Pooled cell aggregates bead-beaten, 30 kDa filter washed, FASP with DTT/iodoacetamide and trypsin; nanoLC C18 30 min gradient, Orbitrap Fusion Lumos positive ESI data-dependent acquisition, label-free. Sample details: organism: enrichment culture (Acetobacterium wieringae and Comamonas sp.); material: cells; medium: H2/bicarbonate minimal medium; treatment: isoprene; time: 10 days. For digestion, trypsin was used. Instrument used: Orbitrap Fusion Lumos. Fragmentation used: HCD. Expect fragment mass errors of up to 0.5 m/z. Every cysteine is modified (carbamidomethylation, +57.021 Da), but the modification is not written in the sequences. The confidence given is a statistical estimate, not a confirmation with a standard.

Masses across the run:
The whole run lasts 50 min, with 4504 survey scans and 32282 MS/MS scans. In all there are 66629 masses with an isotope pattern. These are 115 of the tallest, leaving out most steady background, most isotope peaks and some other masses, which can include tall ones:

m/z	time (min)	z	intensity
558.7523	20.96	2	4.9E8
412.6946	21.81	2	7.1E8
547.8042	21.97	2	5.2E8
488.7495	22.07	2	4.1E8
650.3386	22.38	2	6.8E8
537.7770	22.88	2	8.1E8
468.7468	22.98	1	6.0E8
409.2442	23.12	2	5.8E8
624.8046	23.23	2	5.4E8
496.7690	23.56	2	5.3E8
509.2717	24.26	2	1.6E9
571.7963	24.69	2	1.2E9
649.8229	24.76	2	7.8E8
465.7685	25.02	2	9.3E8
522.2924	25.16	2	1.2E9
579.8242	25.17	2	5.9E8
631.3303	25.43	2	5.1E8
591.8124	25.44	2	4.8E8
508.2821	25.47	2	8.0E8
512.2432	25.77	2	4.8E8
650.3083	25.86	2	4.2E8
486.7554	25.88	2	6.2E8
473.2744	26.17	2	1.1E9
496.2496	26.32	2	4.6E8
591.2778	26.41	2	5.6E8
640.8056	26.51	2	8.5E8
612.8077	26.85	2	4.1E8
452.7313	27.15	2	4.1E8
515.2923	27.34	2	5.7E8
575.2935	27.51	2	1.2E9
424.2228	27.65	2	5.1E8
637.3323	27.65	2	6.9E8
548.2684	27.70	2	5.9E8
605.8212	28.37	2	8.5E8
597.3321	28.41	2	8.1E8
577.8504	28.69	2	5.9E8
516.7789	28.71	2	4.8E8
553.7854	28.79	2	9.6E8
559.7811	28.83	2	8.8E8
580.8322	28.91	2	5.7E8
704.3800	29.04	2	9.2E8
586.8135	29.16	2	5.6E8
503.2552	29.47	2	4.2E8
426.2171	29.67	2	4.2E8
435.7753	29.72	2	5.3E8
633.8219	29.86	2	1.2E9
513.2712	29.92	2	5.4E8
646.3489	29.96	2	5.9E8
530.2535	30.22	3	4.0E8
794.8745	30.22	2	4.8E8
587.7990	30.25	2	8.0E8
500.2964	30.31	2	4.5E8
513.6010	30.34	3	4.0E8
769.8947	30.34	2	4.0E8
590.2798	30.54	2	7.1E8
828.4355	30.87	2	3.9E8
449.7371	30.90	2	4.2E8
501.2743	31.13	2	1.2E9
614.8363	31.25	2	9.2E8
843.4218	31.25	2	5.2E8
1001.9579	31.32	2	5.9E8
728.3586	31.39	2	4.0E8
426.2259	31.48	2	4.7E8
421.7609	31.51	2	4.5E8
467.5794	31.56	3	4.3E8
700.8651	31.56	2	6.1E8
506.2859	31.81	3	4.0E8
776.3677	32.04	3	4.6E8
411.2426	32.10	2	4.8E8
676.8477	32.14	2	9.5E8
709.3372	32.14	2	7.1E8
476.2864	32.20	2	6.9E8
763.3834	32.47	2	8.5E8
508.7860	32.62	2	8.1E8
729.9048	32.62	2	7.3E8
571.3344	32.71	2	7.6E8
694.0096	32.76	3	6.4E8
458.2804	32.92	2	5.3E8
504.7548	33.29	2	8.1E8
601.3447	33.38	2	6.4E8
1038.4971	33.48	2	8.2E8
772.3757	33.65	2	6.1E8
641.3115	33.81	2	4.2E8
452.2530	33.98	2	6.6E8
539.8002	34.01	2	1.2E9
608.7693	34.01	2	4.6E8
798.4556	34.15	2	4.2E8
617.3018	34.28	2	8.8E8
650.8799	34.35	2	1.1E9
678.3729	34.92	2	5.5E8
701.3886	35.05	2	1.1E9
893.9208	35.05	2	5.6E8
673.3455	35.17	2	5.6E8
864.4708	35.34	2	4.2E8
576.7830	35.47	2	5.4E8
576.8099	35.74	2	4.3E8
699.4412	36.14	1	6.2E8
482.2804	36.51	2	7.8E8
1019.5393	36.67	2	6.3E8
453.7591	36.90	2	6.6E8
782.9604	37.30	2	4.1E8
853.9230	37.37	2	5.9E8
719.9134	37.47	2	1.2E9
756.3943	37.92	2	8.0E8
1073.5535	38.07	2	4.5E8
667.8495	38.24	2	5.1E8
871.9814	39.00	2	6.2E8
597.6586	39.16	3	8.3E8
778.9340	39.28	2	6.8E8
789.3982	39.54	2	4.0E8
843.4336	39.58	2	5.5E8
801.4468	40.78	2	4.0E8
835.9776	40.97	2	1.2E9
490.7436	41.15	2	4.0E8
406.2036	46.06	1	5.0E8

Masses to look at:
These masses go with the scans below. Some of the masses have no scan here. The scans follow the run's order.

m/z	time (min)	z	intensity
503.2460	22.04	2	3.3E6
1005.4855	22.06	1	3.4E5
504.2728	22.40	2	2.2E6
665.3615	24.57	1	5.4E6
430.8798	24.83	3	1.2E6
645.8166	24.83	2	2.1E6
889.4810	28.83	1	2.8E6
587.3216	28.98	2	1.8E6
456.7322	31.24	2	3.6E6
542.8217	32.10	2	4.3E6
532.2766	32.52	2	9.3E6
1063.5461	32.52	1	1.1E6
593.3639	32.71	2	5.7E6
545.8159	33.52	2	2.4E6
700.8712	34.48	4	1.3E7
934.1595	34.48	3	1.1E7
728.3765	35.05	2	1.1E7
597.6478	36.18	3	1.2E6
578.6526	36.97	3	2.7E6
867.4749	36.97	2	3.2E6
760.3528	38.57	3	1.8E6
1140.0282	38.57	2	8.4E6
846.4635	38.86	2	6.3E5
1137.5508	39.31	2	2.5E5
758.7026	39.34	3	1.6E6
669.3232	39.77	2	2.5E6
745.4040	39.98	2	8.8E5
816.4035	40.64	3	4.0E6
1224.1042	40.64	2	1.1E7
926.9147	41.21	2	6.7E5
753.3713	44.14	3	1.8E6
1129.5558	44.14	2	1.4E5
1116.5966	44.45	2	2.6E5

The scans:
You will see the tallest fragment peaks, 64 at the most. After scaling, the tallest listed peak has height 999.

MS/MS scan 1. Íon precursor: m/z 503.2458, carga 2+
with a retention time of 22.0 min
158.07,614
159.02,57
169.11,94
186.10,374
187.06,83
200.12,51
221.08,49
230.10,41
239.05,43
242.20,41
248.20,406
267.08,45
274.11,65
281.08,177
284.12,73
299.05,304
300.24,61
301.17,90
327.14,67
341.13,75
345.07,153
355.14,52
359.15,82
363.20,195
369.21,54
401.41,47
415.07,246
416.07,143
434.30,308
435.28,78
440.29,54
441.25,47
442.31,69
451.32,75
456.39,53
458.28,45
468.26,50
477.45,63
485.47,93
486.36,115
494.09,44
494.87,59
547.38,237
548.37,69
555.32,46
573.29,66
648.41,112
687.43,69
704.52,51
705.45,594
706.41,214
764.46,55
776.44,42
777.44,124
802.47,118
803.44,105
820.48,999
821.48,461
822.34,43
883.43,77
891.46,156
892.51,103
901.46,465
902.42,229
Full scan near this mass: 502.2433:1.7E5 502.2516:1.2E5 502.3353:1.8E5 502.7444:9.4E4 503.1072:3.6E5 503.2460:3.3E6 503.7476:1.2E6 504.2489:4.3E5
Sequence: NADGTIADTK
Certainty: 0.99
Fragment matches: 158.07 is a2; 169.11 is b2-NH3; 186.10 is b2; 248.20 is y2; 284.12 is b3-NH3; 301.17 is b3; 341.13 is b4-NH3; 363.20 is y3; 434.30 is y4; 435.28 is y4 iso1; 547.38 is y5; 548.37 is y5 iso1; 555.32 is b6-NH3; 648.41 is y6; 687.43 is y7-H2O; 705.45 is y7; 706.41 is y7 iso1; 802.47 is y8-H2O; 820.48 is y8; 821.48 is y8 iso1; 891.46 is y9; 892.51 is y9 iso1

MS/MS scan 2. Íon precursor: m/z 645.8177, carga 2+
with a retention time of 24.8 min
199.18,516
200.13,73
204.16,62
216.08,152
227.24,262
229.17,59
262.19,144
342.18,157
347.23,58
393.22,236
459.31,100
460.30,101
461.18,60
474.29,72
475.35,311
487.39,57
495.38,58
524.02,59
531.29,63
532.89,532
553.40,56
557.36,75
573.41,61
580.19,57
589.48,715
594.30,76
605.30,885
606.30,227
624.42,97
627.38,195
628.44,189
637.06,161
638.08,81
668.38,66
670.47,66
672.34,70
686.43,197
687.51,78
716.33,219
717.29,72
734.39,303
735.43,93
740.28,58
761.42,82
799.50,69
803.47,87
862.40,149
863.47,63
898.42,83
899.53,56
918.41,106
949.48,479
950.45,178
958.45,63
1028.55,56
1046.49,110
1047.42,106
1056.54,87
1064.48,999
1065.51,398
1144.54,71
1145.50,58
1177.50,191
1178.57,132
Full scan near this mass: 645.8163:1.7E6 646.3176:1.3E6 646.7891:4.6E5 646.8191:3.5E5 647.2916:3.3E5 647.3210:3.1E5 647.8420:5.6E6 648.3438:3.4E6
Sequence: ILDSKEPDMDK
Certainty: 0.99
Fragment matches: 199.18 is a2; 227.24 is b2; 262.19 is y2; 342.18 is b3; 393.22 is y3; 475.35 is y8^2; 532.89 is y9^2; 557.36 is b5; 589.48 is y10^2; 605.30 is y5; 606.30 is y5 iso1; 637.06 is prec-H2O^2; 668.38 is b6-H2O; 686.43 is b6; 687.51 is b6 iso1; 716.33 is y6-H2O; 734.39 is y6; 735.43 is y6 iso1; 862.40 is y7; 863.47 is y7 iso1; 898.42 is b8; 899.53 is b8 iso1; 949.48 is y8; 950.45 is y8 iso1; 1046.49 is y9-H2O; 1064.48 is y9; 1065.51 is y9 iso1; 1144.54 is b10; 1145.50 is b10 iso1; 1177.50 is y10; 1178.57 is y10 iso1

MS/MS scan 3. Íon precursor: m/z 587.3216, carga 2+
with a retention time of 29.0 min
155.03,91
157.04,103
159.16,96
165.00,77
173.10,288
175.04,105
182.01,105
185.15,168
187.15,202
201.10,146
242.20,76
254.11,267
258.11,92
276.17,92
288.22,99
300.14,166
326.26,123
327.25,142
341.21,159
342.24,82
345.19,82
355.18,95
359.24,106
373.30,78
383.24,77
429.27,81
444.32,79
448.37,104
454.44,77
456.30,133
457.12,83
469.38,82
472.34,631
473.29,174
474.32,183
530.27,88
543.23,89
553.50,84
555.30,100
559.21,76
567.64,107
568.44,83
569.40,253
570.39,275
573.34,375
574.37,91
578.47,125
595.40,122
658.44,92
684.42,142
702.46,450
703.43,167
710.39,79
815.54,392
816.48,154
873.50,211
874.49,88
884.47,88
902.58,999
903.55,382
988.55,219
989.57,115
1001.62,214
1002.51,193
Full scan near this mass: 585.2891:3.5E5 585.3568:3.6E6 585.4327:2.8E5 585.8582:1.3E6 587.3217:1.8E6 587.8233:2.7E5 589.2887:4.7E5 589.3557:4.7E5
Sequence: ATVSIETPVEK
Certainty: 0.99
Fragment matches: 173.10 is b2; 276.17 is y2; 341.21 is b4-H2O; 359.24 is b4; 444.32 is a5; 472.34 is y4 or b5; 573.34 is y5; 574.37 is y5 iso1; 578.47 is prec-H2O^2; 684.42 is b7-H2O or y6-H2O; 702.46 is y6; 703.43 is y6 iso1; 815.54 is y7; 816.48 is y7 iso1; 902.58 is y8; 903.55 is y8 iso1; 1001.62 is y9

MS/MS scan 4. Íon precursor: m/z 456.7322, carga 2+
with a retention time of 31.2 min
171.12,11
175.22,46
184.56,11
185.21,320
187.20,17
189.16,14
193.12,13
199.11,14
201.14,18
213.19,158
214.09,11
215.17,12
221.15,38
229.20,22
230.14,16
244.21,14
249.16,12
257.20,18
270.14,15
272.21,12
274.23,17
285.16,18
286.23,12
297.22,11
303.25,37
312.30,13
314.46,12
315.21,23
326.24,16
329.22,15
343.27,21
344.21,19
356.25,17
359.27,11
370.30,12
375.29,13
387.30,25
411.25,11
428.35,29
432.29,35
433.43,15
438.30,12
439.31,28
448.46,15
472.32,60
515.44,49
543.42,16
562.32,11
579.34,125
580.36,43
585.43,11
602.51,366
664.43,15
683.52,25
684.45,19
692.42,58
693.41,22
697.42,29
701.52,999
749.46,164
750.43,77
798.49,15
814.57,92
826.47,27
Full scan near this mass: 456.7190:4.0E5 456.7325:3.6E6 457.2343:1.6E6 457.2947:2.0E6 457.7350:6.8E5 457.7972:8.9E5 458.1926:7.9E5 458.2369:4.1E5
Sequence: YGLFEQR
Certainty: 0.90
Fragment matches: 175.22 is y1; 221.15 is b2; 303.25 is y2; 432.29 is y3; 579.34 is y4; 580.36 is y4 iso1; 692.42 is y5; 693.41 is y5 iso1; 749.46 is y6; 750.43 is y6 iso1

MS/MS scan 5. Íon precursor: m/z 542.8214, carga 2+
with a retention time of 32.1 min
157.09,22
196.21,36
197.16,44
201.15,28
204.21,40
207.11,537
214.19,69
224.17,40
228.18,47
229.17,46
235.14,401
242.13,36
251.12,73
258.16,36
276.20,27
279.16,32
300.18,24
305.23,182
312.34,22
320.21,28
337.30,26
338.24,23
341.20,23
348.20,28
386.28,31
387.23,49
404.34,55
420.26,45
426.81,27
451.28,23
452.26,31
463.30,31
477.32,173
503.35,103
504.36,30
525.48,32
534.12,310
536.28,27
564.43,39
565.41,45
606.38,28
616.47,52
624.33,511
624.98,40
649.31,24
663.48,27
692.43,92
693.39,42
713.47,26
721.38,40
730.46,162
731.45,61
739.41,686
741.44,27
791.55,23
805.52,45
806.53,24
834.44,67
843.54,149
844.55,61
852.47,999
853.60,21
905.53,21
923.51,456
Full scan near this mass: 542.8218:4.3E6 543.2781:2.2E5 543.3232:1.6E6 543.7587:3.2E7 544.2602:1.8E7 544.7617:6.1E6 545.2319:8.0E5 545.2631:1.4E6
Sequence: unknown

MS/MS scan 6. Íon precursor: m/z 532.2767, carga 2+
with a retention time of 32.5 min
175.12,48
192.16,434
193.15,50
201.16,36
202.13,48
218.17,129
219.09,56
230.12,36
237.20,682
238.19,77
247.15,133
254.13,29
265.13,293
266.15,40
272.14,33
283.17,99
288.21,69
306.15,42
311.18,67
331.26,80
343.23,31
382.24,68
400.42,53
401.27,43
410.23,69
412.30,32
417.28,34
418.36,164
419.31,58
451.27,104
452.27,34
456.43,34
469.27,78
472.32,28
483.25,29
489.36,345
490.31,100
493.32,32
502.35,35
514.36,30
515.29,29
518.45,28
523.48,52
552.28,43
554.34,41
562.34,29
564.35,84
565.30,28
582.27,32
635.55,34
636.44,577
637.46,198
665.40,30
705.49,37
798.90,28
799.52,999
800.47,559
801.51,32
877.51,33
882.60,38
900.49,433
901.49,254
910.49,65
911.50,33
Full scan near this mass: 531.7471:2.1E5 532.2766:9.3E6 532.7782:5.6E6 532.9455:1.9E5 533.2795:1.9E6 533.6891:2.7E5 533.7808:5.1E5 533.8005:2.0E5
Sequence: YTYFASIAK
Certainty: 0.99
Fragment matches: 218.17 is y2; 237.20 is a2; 247.15 is b2-H2O; 265.13 is b2; 331.26 is y3; 410.23 is b3-H2O; 418.36 is y4; 419.31 is y4 iso1; 472.32 is y5-NH3; 489.36 is y5; 490.31 is y5 iso1; 636.44 is y6; 637.46 is y6 iso1; 799.52 is y7; 800.47 is y7 iso1; 882.60 is y8-H2O; 900.49 is y8; 901.49 is y8 iso1

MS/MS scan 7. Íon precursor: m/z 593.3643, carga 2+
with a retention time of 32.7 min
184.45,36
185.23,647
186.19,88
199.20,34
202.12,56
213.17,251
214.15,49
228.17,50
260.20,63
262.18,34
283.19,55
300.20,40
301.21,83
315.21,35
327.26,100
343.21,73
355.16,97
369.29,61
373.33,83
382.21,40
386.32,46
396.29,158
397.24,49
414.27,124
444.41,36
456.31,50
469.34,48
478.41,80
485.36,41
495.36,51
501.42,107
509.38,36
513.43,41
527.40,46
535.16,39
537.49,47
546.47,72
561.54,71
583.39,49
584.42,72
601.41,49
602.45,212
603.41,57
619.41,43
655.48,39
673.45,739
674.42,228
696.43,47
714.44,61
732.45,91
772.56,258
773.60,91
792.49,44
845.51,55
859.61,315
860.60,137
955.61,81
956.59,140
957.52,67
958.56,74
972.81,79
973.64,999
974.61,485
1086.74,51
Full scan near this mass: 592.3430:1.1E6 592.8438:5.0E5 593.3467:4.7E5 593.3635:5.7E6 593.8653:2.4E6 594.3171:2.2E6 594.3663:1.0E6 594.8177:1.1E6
Sequence: VINSVATGALLK
Certainty: 0.99
Fragment matches: 185.23 is a2; 213.17 is b2; 260.20 is y2; 327.26 is b3; 373.33 is y3; 386.32 is a4; 396.29 is b4-H2O; 414.27 is b4; 444.41 is y4; 485.36 is a5; 495.36 is b5-H2O; 501.42 is y5; 513.43 is b5; 602.45 is y6; 603.41 is y6 iso1; 655.48 is y7-H2O; 673.45 is y7; 674.42 is y7 iso1; 714.44 is a8; 772.56 is y8; 773.60 is y8 iso1; 859.61 is y9; 860.60 is y9 iso1; 955.61 is y10-H2O; 956.59 is y10-NH3; 957.52 is y10-NH3 iso1; 973.64 is y10; 974.61 is y10 iso1; 1086.74 is y11

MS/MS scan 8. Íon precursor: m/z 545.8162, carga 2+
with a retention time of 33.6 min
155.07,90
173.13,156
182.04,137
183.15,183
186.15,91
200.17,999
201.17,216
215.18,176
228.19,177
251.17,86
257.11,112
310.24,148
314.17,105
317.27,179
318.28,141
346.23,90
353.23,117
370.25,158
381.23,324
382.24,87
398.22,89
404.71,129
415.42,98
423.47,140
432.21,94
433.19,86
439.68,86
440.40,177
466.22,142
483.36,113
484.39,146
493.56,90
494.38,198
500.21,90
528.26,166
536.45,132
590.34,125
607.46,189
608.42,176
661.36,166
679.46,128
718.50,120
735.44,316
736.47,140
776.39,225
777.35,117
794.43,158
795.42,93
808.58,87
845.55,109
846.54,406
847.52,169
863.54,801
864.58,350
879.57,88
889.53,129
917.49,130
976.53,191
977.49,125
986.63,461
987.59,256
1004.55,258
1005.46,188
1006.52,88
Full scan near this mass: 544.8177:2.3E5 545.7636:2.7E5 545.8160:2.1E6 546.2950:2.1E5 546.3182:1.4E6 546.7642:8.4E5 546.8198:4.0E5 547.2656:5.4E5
Sequence: NIQQLIAYK
Certainty: 0.98
Fragment matches: 200.17 is a2; 228.19 is b2; 310.24 is y2; 381.23 is y3; 382.24 is y3 iso1; 466.22 is b4-H2O; 484.39 is b4; 494.38 is y4; 607.46 is y5; 718.50 is y6-NH3; 735.44 is y6; 736.47 is y6 iso1; 846.54 is y7-NH3; 847.52 is y7-NH3 iso1; 863.54 is y7; 864.58 is y7 iso1; 976.53 is y8; 977.49 is y8 iso1

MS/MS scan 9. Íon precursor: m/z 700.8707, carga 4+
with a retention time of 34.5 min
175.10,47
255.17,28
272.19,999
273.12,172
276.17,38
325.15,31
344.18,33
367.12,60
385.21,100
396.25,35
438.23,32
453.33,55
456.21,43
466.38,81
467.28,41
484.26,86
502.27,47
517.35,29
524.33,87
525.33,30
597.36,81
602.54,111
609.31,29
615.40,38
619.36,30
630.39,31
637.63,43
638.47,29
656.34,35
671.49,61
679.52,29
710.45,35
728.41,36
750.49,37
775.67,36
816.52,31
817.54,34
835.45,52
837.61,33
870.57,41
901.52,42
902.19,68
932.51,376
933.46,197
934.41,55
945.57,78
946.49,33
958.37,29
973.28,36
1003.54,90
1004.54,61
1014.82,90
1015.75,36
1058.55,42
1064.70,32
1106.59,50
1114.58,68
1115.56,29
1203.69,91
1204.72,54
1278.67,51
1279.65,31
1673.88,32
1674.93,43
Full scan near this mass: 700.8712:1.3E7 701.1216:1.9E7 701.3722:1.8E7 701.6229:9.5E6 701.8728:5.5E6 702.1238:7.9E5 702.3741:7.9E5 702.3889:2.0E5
Sequence: EGDTVLIKPNLAFQAPPESHAVVDPR
Certainty: 0.90
Fragment matches: 175.10 is y1; 255.17 is y2-NH3; 272.19 is y2; 385.21 is b4-H2O; 484.26 is b5-H2O; 502.27 is b5; 597.36 is b6-H2O; 602.54 is y11^2; 615.40 is b6; 656.34 is y6; 710.45 is b7-H2O; 728.41 is b7; 973.28 is y18^2; 1106.59 is y10; 1203.69 is y11; 1204.72 is y11 iso1

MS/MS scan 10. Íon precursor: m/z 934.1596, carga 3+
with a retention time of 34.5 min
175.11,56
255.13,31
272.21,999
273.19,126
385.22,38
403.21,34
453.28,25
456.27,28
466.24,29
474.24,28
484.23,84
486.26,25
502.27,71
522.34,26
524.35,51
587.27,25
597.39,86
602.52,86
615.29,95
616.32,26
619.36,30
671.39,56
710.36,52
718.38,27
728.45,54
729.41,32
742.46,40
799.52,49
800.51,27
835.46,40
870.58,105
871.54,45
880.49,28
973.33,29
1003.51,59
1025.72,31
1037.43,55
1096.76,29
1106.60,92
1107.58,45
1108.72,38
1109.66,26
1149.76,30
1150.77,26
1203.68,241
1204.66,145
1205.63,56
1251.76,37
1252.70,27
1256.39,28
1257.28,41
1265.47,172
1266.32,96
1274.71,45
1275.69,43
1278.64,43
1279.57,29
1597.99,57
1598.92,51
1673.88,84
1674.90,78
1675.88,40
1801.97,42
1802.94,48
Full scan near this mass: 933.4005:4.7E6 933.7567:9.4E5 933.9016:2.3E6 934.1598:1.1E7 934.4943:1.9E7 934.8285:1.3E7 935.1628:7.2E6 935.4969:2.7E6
The same neutral mass as scan 9, in a different charge state and at about the same time. The peaks in common include that scan's b6, b7, y1, y2, y10, y11, y11^2 and y18^2.
Sequence: EGDTVLIKPNLAFQAPPESHAVVDPR
Certainty: 0.99
Fragment matches: 175.11 is y1; 255.13 is y2-NH3; 272.21 is y2; 385.22 is b4-H2O; 403.21 is b4; 474.24 is a5; 484.23 is b5-H2O; 486.26 is y4; 502.27 is b5; 597.39 is b6-H2O; 602.52 is y11^2; 615.29 is b6; 616.32 is b6 iso1; 728.45 is b7; 729.41 is b7 iso1; 799.52 is b15^2; 870.58 is b25-NH3^3 or b25-H2O^3; 880.49 is y8; 973.33 is y18^2; 1106.60 is y10; 1107.58 is y10 iso1; 1203.68 is y11; 1204.66 is y11 iso1; 1251.76 is b12; 1252.70 is b12 iso1; 1265.47 is b24^2; 1274.71 is y12; 1275.69 is y12 iso1; 1597.99 is b15; 1598.92 is b15 iso1

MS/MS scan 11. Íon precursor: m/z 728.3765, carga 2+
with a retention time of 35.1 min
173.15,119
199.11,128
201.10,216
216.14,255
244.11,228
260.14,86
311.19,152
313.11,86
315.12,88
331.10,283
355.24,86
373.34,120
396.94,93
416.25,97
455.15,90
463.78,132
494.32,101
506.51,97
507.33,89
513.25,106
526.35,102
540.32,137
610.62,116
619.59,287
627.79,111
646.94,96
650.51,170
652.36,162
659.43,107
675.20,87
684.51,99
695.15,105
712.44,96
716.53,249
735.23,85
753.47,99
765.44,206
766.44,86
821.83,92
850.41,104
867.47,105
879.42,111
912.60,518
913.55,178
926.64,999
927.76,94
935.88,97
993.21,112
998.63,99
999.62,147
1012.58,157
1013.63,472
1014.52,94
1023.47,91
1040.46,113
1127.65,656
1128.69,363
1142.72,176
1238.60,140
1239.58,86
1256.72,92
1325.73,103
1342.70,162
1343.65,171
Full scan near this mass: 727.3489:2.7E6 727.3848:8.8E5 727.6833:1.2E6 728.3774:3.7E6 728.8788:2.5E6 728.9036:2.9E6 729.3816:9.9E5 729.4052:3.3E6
Sequence: ISQSQFDNYLLK
Certainty: 0.99
Fragment matches: 173.15 is a2; 201.10 is b2; 260.14 is y2; 311.19 is b3-H2O; 355.24 is y3-H2O; 373.34 is y3; 416.25 is b4; 526.35 is b5-H2O; 650.51 is y5; 765.44 is y6; 766.44 is y6 iso1; 912.60 is y7; 913.55 is y7 iso1; 1040.46 is y8; 1127.65 is y9; 1128.69 is y9 iso1; 1325.73 is y11-NH3; 1342.70 is y11; 1343.65 is y11 iso1

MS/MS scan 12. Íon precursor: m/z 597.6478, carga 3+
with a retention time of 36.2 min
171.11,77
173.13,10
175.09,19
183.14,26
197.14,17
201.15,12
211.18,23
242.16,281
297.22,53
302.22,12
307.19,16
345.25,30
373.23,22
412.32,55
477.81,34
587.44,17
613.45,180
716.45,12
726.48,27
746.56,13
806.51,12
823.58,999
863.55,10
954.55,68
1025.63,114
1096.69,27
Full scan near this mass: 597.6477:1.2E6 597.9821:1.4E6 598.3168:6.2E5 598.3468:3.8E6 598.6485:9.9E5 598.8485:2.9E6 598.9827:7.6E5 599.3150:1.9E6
Sequence: SIVPSGASTGAFEAVELR
Certainty: 0.90
Fragment matches: 183.14 is b2-H2O; 201.15 is b2; 716.45 is y6

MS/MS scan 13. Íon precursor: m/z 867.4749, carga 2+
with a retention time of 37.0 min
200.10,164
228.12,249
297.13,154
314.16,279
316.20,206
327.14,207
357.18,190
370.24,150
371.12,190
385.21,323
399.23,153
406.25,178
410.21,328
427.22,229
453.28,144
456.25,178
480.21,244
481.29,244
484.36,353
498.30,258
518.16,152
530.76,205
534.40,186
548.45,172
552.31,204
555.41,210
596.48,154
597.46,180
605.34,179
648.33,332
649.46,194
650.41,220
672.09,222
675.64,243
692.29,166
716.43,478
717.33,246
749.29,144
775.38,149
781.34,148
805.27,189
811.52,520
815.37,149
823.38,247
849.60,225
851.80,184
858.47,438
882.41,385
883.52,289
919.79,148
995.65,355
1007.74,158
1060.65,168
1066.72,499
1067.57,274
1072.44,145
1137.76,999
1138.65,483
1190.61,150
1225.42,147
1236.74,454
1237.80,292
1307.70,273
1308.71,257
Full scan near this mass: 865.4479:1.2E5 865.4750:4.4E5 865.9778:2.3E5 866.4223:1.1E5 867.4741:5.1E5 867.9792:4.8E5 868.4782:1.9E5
Sequence: IGGAQAVAALAYGTETIK
Certainty: 0.99
Fragment matches: 200.10 is a3; 228.12 is b3; 399.23 is a5; 410.21 is b5-NH3; 427.22 is b5; 480.21 is b6-H2O; 481.29 is b6-NH3; 498.30 is b6; 597.46 is b7; 648.33 is y6; 650.41 is b8-H2O; 811.52 is y7; 858.47 is prec-H2O^2; 882.41 is y8; 995.65 is y9; 1066.72 is y10; 1067.57 is y10 iso1; 1137.76 is y11; 1138.65 is y11 iso1; 1236.74 is y12; 1237.80 is y12 iso1; 1307.70 is y13; 1308.71 is y13 iso1

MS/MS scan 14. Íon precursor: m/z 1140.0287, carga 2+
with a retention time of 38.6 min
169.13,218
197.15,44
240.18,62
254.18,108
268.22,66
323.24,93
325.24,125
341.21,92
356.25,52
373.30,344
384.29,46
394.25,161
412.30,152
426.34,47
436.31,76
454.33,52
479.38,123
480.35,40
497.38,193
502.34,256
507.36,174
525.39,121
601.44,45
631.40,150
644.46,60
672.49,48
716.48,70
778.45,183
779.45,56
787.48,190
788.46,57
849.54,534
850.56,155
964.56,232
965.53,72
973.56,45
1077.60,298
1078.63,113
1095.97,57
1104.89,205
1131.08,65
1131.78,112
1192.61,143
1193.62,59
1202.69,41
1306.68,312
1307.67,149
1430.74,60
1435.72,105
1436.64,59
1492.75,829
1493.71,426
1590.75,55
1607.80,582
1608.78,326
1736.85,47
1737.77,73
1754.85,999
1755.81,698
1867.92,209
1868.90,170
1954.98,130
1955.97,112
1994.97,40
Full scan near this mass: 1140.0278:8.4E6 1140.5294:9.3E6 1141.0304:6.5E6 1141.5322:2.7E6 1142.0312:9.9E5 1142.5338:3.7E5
Sequence: APVGSIFDGENDLDAFEEPTR
Certainty: 0.99
Fragment matches: 169.13 is b2; 240.18 is a3; 268.22 is b3; 325.24 is b4; 356.25 is y3-NH3; 373.30 is y3; 384.29 is a5; 394.25 is b5-H2O; 412.30 is b5; 497.38 is a6; 502.34 is y4; 507.36 is b6-H2O; 525.39 is b6; 631.40 is y5; 644.46 is a7; 672.49 is b7; 778.45 is y6; 779.45 is y6 iso1; 787.48 is b8; 788.46 is b8 iso1; 849.54 is y7; 850.56 is y7 iso1; 964.56 is y8; 965.53 is y8 iso1; 973.56 is b10; 1077.60 is y9; 1078.63 is y9 iso1; 1104.89 is y20^2; 1131.08 is prec-H2O^2; 1192.61 is y10; 1193.62 is y10 iso1; 1202.69 is b12; 1306.68 is y11; 1307.67 is y11 iso1; 1430.74 is b14; 1435.72 is y12; 1436.64 is y12 iso1; 1492.75 is y13; 1493.71 is y13 iso1; 1590.75 is y14-NH3; 1607.80 is y14; 1608.78 is y14 iso1; 1736.85 is y15-H2O; 1737.77 is y15-NH3; 1754.85 is y15; 1755.81 is y15 iso1; 1867.92 is y16; 1868.90 is y16 iso1; 1954.98 is y17; 1955.97 is y17 iso1; 1994.97 is y18-NH3

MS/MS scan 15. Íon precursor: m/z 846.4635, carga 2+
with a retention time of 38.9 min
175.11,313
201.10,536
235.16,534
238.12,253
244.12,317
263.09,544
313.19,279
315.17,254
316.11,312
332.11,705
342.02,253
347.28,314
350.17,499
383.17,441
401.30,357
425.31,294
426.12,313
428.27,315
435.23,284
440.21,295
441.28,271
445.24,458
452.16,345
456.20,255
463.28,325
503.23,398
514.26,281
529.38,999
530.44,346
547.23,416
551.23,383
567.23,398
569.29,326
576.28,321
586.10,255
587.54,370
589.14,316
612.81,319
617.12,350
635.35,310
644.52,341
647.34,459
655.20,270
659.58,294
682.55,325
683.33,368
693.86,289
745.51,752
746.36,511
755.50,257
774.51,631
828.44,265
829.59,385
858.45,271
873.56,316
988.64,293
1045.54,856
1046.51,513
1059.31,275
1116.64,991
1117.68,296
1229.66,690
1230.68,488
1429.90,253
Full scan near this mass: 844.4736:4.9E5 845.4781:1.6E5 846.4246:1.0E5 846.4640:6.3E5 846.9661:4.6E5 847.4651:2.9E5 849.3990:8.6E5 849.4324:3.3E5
Sequence: YVSIIAGDVGAVEASIK
Certainty: 0.99
Fragment matches: 235.16 is a2; 263.09 is b2; 332.11 is b3-H2O; 347.28 is y3; 350.17 is b3; 435.23 is a4; 445.24 is b4-H2O; 463.28 is b4; 514.26 is y11-H2O^2; 547.23 is y5; 576.28 is b5; 647.34 is b6; 774.51 is y8; 873.56 is y9; 988.64 is y10; 1045.54 is y11; 1116.64 is y12; 1117.68 is y12 iso1; 1229.66 is y13; 1230.68 is y13 iso1; 1429.90 is y15

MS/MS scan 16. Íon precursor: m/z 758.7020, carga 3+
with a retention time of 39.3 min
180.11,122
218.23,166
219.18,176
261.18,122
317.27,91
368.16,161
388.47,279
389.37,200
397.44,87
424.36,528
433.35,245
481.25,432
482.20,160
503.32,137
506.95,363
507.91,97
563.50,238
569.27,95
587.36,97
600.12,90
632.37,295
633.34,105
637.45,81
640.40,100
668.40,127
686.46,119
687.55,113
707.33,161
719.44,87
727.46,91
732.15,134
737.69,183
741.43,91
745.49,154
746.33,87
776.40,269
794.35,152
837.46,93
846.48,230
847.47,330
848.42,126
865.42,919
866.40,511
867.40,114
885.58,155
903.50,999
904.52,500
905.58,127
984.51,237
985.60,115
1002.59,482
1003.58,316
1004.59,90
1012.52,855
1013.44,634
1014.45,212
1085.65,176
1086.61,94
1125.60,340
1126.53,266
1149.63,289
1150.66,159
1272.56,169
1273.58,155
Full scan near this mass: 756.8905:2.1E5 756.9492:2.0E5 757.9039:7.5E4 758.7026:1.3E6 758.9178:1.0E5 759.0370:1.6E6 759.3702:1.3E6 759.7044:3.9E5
Sequence: HDDLPESAFLM[Oxidation]VGTIEDAVAK
Certainty: 0.99
Fragment matches: 218.23 is y2; 317.27 is y3; 368.16 is b3; 433.35 is b8^2; 481.25 is b4; 482.20 is b4 iso1; 503.32 is y5; 506.95 is b9^2; 563.50 is b10^2; 632.37 is y6; 633.34 is y6 iso1; 686.46 is b12^2; 707.33 is b6; 727.46 is y7-H2O; 745.49 is y7; 746.33 is y7 iso1; 776.40 is b7-H2O; 794.35 is b7; 837.46 is a8; 846.48 is y8; 847.47 is b8-H2O; 848.42 is b8-H2O iso1; 865.42 is b8; 866.40 is b8 iso1; 903.50 is y9; 904.52 is y9 iso1; 1002.59 is y10; 1003.58 is y10 iso1; 1012.52 is b9; 1013.44 is b9 iso1; 1125.60 is b10; 1126.53 is b10 iso1; 1149.63 is y11; 1150.66 is y11 iso1; 1272.56 is b11; 1273.58 is b11 iso1

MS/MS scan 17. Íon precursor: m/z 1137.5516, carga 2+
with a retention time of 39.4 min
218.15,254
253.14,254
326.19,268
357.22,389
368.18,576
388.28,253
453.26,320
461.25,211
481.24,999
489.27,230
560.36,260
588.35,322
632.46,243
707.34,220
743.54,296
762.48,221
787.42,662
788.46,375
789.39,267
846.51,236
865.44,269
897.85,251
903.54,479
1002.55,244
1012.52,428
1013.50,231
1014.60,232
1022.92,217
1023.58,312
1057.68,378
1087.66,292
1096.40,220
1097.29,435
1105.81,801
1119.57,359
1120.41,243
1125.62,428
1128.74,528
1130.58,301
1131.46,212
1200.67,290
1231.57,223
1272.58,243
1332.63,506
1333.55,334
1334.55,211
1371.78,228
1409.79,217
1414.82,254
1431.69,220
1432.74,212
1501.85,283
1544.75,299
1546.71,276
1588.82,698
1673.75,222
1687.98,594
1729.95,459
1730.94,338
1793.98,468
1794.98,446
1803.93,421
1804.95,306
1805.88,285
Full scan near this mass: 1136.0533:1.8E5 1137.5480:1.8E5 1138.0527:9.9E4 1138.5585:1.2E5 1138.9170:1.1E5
The same neutral mass as scan 16, at another charge and at about the same time. Recurring here: that scan's b9, b10, b11, y2, y6, y8, y9 and y10.
Sequence: HDDLPESAFLM[Oxidation]VGTIEDAVAK
Certainty: 0.99
Fragment matches: 218.15 is y2; 253.14 is b2; 368.18 is b3; 388.28 is y4; 453.26 is a4; 481.24 is b4; 560.36 is b5-H2O; 632.46 is y6; 707.34 is b6; 846.51 is y8; 865.44 is b8; 897.85 is y17^2; 903.54 is y9; 1002.55 is y10; 1012.52 is b9; 1013.50 is b9 iso1; 1125.62 is b10; 1128.74 is prec-H2O^2; 1272.58 is b11; 1371.78 is b12; 1409.79 is y13; 1793.98 is y17; 1794.98 is y17 iso1

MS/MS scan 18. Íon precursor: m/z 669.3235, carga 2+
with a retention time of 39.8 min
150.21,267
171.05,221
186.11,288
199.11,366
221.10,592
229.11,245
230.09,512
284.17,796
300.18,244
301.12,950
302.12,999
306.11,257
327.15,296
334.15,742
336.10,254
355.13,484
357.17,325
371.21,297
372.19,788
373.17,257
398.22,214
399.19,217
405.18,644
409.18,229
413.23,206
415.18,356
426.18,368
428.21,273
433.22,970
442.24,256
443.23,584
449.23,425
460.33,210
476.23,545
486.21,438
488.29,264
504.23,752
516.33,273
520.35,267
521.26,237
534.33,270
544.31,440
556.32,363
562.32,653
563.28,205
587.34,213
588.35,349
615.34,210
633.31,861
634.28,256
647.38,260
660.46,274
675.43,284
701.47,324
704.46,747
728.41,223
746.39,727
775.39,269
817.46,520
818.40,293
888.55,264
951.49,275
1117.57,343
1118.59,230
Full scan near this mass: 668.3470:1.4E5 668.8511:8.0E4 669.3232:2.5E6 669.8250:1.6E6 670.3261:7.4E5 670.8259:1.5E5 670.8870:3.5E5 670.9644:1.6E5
Sequence: IGYLDLAAANDAM
Certainty: 0.99
Fragment matches: 150.21 is y1; 171.05 is b2; 221.10 is y2; 306.11 is a3; 334.15 is b3; 336.10 is y3; 521.26 is y5; 534.33 is a5; 544.31 is b5-H2O; 562.32 is b5; 563.28 is b5 iso1; 647.38 is a6; 660.46 is prec-H2O^2; 675.43 is b6; 728.41 is b7-H2O; 746.39 is b7; 817.46 is b8; 818.40 is b8 iso1; 888.55 is b9; 1117.57 is b11; 1118.59 is b11 iso1

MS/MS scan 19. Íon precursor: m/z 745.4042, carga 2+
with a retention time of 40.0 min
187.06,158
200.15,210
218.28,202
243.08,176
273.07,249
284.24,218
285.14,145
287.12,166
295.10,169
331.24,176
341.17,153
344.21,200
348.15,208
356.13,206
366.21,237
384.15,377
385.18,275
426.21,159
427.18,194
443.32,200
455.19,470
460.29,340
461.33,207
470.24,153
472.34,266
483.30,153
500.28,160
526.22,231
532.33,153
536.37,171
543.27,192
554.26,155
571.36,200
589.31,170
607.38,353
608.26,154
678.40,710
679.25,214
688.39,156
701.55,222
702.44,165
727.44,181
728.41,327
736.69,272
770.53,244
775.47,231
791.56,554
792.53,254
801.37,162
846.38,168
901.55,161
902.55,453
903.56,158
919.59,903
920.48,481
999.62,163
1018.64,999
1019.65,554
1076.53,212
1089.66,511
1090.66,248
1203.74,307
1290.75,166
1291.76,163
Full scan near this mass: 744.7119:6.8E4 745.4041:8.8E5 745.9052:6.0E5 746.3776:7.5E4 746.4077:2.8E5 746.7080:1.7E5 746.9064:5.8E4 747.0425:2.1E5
Sequence: GAASNAVQIAFELAK
Certainty: 0.99
Fragment matches: 200.15 is b3; 218.28 is y2; 287.12 is b4; 331.24 is y3; 384.15 is b5-NH3; 443.32 is y4-NH3; 455.19 is b6-NH3; 460.29 is y4; 472.34 is b6; 554.26 is b7-NH3; 571.36 is b7; 607.38 is y5; 608.26 is y5 iso1; 678.40 is y6; 679.25 is y6 iso1; 736.69 is prec-H2O^2; 791.56 is y7; 792.53 is y7 iso1; 901.55 is y8-H2O; 902.55 is y8-NH3; 903.56 is y8-NH3 iso1; 919.59 is y8; 920.48 is y8 iso1; 1018.64 is y9; 1019.65 is y9 iso1; 1089.66 is y10; 1090.66 is y10 iso1; 1203.74 is y11; 1290.75 is y12; 1291.76 is y12 iso1

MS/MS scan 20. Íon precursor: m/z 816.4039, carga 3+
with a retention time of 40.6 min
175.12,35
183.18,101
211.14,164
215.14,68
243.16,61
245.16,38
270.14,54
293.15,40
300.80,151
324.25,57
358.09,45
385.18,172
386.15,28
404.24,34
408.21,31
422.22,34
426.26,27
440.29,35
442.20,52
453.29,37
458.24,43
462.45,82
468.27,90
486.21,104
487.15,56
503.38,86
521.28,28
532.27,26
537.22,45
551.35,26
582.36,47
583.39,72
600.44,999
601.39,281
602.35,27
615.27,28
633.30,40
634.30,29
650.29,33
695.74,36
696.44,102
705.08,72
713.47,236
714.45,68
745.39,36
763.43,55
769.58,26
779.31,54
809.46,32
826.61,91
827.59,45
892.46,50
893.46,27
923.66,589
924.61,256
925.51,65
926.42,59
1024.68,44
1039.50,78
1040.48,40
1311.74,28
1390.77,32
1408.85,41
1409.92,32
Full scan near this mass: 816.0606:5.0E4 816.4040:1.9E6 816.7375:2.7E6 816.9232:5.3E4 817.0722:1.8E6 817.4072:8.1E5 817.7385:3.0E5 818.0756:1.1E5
Sequence: ELLDEYEFPGDDTPIIPGSALR
Certainty: 0.99
Fragment matches: 175.12 is y1; 215.14 is a2; 243.16 is b2; 300.80 is y6^2 or b5^2; 453.29 is b4-H2O; 462.45 is y9^2; 503.38 is y5; 600.44 is y6; 601.39 is y6 iso1; 705.08 is y14^2; 713.47 is y7; 714.45 is y7 iso1; 745.39 is b6-H2O; 763.43 is b6; 826.61 is y8; 827.59 is y8 iso1; 892.46 is b7; 893.46 is b7 iso1; 923.66 is y9; 1024.68 is y10; 1039.50 is b8; 1040.48 is b8 iso1; 1311.74 is y13; 1390.77 is y14-H2O; 1408.85 is y14; 1409.92 is y14 iso1

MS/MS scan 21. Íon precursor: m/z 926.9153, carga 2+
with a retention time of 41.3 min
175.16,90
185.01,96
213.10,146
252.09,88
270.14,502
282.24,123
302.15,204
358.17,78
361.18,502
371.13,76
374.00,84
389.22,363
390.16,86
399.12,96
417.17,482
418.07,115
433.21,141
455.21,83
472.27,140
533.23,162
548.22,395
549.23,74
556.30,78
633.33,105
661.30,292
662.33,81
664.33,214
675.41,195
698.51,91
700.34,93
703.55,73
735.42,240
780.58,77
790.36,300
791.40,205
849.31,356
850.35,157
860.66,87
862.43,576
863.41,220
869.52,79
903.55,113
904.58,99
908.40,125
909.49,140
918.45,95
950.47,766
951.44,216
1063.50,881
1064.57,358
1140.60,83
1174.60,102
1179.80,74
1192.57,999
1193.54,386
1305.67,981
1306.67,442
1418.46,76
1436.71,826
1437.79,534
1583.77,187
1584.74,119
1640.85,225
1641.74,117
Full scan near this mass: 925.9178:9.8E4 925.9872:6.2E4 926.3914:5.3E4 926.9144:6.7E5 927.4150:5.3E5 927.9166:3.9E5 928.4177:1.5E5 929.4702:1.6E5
Sequence: DPGFMLEITNAMGDGER
Certainty: 0.99
Fragment matches: 175.16 is y1; 185.01 is a2; 213.10 is b2; 252.09 is b3-H2O; 270.14 is b3; 361.18 is y3; 389.22 is a4; 399.12 is b4-H2O; 417.17 is b4; 418.07 is b4 iso1; 533.23 is y5; 548.22 is b5; 549.23 is b5 iso1; 633.33 is a6; 661.30 is b6; 662.33 is b6 iso1; 664.33 is y6; 735.42 is y7; 790.36 is b7; 849.31 is y8; 850.35 is y8 iso1; 860.66 is y16-H2O^2; 869.52 is y16^2; 903.55 is b8; 950.47 is y9; 951.44 is y9 iso1; 1063.50 is y10; 1064.57 is y10 iso1; 1174.60 is y11-H2O; 1192.57 is y11; 1193.54 is y11 iso1; 1305.67 is y12; 1306.67 is y12 iso1; 1436.71 is y13; 1437.79 is y13 iso1; 1583.77 is y14; 1584.74 is y14 iso1; 1640.85 is y15; 1641.74 is y15 iso1

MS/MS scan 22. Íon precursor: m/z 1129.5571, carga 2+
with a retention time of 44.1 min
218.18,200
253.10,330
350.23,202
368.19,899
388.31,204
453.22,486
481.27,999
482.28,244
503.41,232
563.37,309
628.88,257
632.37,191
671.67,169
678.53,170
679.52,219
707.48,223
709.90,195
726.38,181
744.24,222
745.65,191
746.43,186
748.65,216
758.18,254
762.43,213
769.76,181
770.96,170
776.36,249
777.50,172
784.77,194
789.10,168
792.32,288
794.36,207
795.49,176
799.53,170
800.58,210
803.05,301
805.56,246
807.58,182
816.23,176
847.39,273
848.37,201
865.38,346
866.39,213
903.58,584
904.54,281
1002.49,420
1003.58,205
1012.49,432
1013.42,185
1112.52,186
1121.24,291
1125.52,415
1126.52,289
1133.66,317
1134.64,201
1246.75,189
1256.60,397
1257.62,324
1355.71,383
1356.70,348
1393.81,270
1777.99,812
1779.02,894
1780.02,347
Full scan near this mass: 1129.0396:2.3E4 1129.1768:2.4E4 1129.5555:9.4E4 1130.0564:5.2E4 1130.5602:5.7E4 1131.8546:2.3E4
Relative to scan 16, the neutral mass is about 15.98 Da lighter. The peaks in common include scan 16's b10, b10^2, y2, y5, y6, y7, y9 and y10. Moved by the same mass, divided by the ion's charge: that scan's b11 to 1256.60, b12^2 to 678.53, y11 to 1133.66.
Sequence: HDDLPESAFLMVGTIEDAVAK
Certainty: 0.99
Fragment matches: 218.18 is y2; 253.10 is b2; 350.23 is b3-H2O; 368.19 is b3; 388.31 is y4; 453.22 is a4; 481.27 is b4; 482.28 is b4 iso1; 503.41 is y5; 563.37 is b10^2; 628.88 is b11^2; 632.37 is y6; 678.53 is b12^2; 707.48 is b6; 745.65 is y7; 776.36 is b7-H2O; 794.36 is b7; 847.39 is b8-H2O; 865.38 is b8; 866.39 is b8 iso1; 903.58 is y9; 904.54 is y9 iso1; 1002.49 is y10; 1012.49 is b9; 1013.42 is b9 iso1; 1125.52 is b10; 1126.52 is b10 iso1; 1133.66 is y11; 1134.64 is y11 iso1; 1246.75 is y12; 1256.60 is b11; 1257.62 is b11 iso1; 1355.71 is b12; 1356.70 is b12 iso1; 1393.81 is y13; 1777.99 is y17; 1779.02 is y17 iso1

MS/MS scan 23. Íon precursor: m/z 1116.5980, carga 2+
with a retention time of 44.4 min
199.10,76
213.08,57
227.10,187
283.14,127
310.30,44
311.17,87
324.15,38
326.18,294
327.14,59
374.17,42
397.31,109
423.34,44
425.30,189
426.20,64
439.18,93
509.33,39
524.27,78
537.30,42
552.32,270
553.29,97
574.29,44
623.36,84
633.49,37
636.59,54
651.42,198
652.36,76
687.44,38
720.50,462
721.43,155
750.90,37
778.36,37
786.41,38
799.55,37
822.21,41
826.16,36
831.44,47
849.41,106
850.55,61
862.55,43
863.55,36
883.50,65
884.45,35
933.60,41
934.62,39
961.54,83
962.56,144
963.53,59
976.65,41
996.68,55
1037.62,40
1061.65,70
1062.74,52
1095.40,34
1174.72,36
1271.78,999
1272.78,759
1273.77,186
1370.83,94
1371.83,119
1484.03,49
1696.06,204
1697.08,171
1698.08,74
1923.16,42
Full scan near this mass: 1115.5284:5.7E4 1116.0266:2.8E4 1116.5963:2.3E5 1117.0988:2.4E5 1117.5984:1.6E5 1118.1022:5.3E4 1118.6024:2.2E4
Sequence: YFPEPDLVPIVLEPAYIEK
Certainty: 0.99
Fragment matches: 283.14 is a2; 311.17 is b2; 509.33 is a4; 537.30 is b4; 552.32 is y4; 553.29 is y4 iso1; 623.36 is y5; 636.59 is y11^2; 720.50 is y6; 721.43 is y6 iso1; 831.44 is y7-H2O; 849.41 is y7; 850.55 is y7 iso1; 862.55 is b7; 933.60 is a8; 961.54 is b8; 962.56 is y8; 963.53 is y8 iso1; 1061.65 is y9; 1062.74 is y9 iso1; 1174.72 is y10; 1271.78 is y11; 1272.78 is y11 iso1; 1370.83 is y12; 1484.03 is y13; 1696.06 is y15; 1697.08 is y15 iso1

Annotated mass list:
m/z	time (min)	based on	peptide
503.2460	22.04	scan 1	NADGTIADTK
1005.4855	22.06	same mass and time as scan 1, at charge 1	NADGTIADTK
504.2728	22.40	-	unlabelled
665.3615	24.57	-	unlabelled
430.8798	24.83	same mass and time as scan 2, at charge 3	ILDSKEPDMDK
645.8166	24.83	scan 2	ILDSKEPDMDK
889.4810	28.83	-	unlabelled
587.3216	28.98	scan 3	ATVSIETPVEK
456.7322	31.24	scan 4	YGLFEQR
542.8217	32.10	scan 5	unlabelled
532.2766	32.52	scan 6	YTYFASIAK
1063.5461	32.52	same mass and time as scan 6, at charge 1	YTYFASIAK
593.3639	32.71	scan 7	VINSVATGALLK
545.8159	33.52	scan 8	NIQQLIAYK
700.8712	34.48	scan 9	EGDTVLIKPNLAFQAPPESHAVVDPR
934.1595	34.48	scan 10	EGDTVLIKPNLAFQAPPESHAVVDPR
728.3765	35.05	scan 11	ISQSQFDNYLLK
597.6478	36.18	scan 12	SIVPSGASTGAFEAVELR
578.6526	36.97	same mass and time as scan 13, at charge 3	IGGAQAVAALAYGTETIK
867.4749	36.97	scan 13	IGGAQAVAALAYGTETIK
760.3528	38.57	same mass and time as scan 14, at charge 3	APVGSIFDGENDLDAFEEPTR
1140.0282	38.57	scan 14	APVGSIFDGENDLDAFEEPTR
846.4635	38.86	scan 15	YVSIIAGDVGAVEASIK
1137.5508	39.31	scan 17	HDDLPESAFLM[Oxidation]VGTIEDAVAK
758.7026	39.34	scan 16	HDDLPESAFLM[Oxidation]VGTIEDAVAK
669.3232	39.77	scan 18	IGYLDLAAANDAM
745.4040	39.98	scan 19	GAASNAVQIAFELAK
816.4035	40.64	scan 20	ELLDEYEFPGDDTPIIPGSALR
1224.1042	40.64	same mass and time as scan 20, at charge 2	ELLDEYEFPGDDTPIIPGSALR
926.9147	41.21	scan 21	DPGFMLEITNAMGDGER
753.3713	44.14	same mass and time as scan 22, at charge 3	HDDLPESAFLMVGTIEDAVAK
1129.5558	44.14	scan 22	HDDLPESAFLMVGTIEDAVAK
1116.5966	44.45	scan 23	YFPEPDLVPIVLEPAYIEK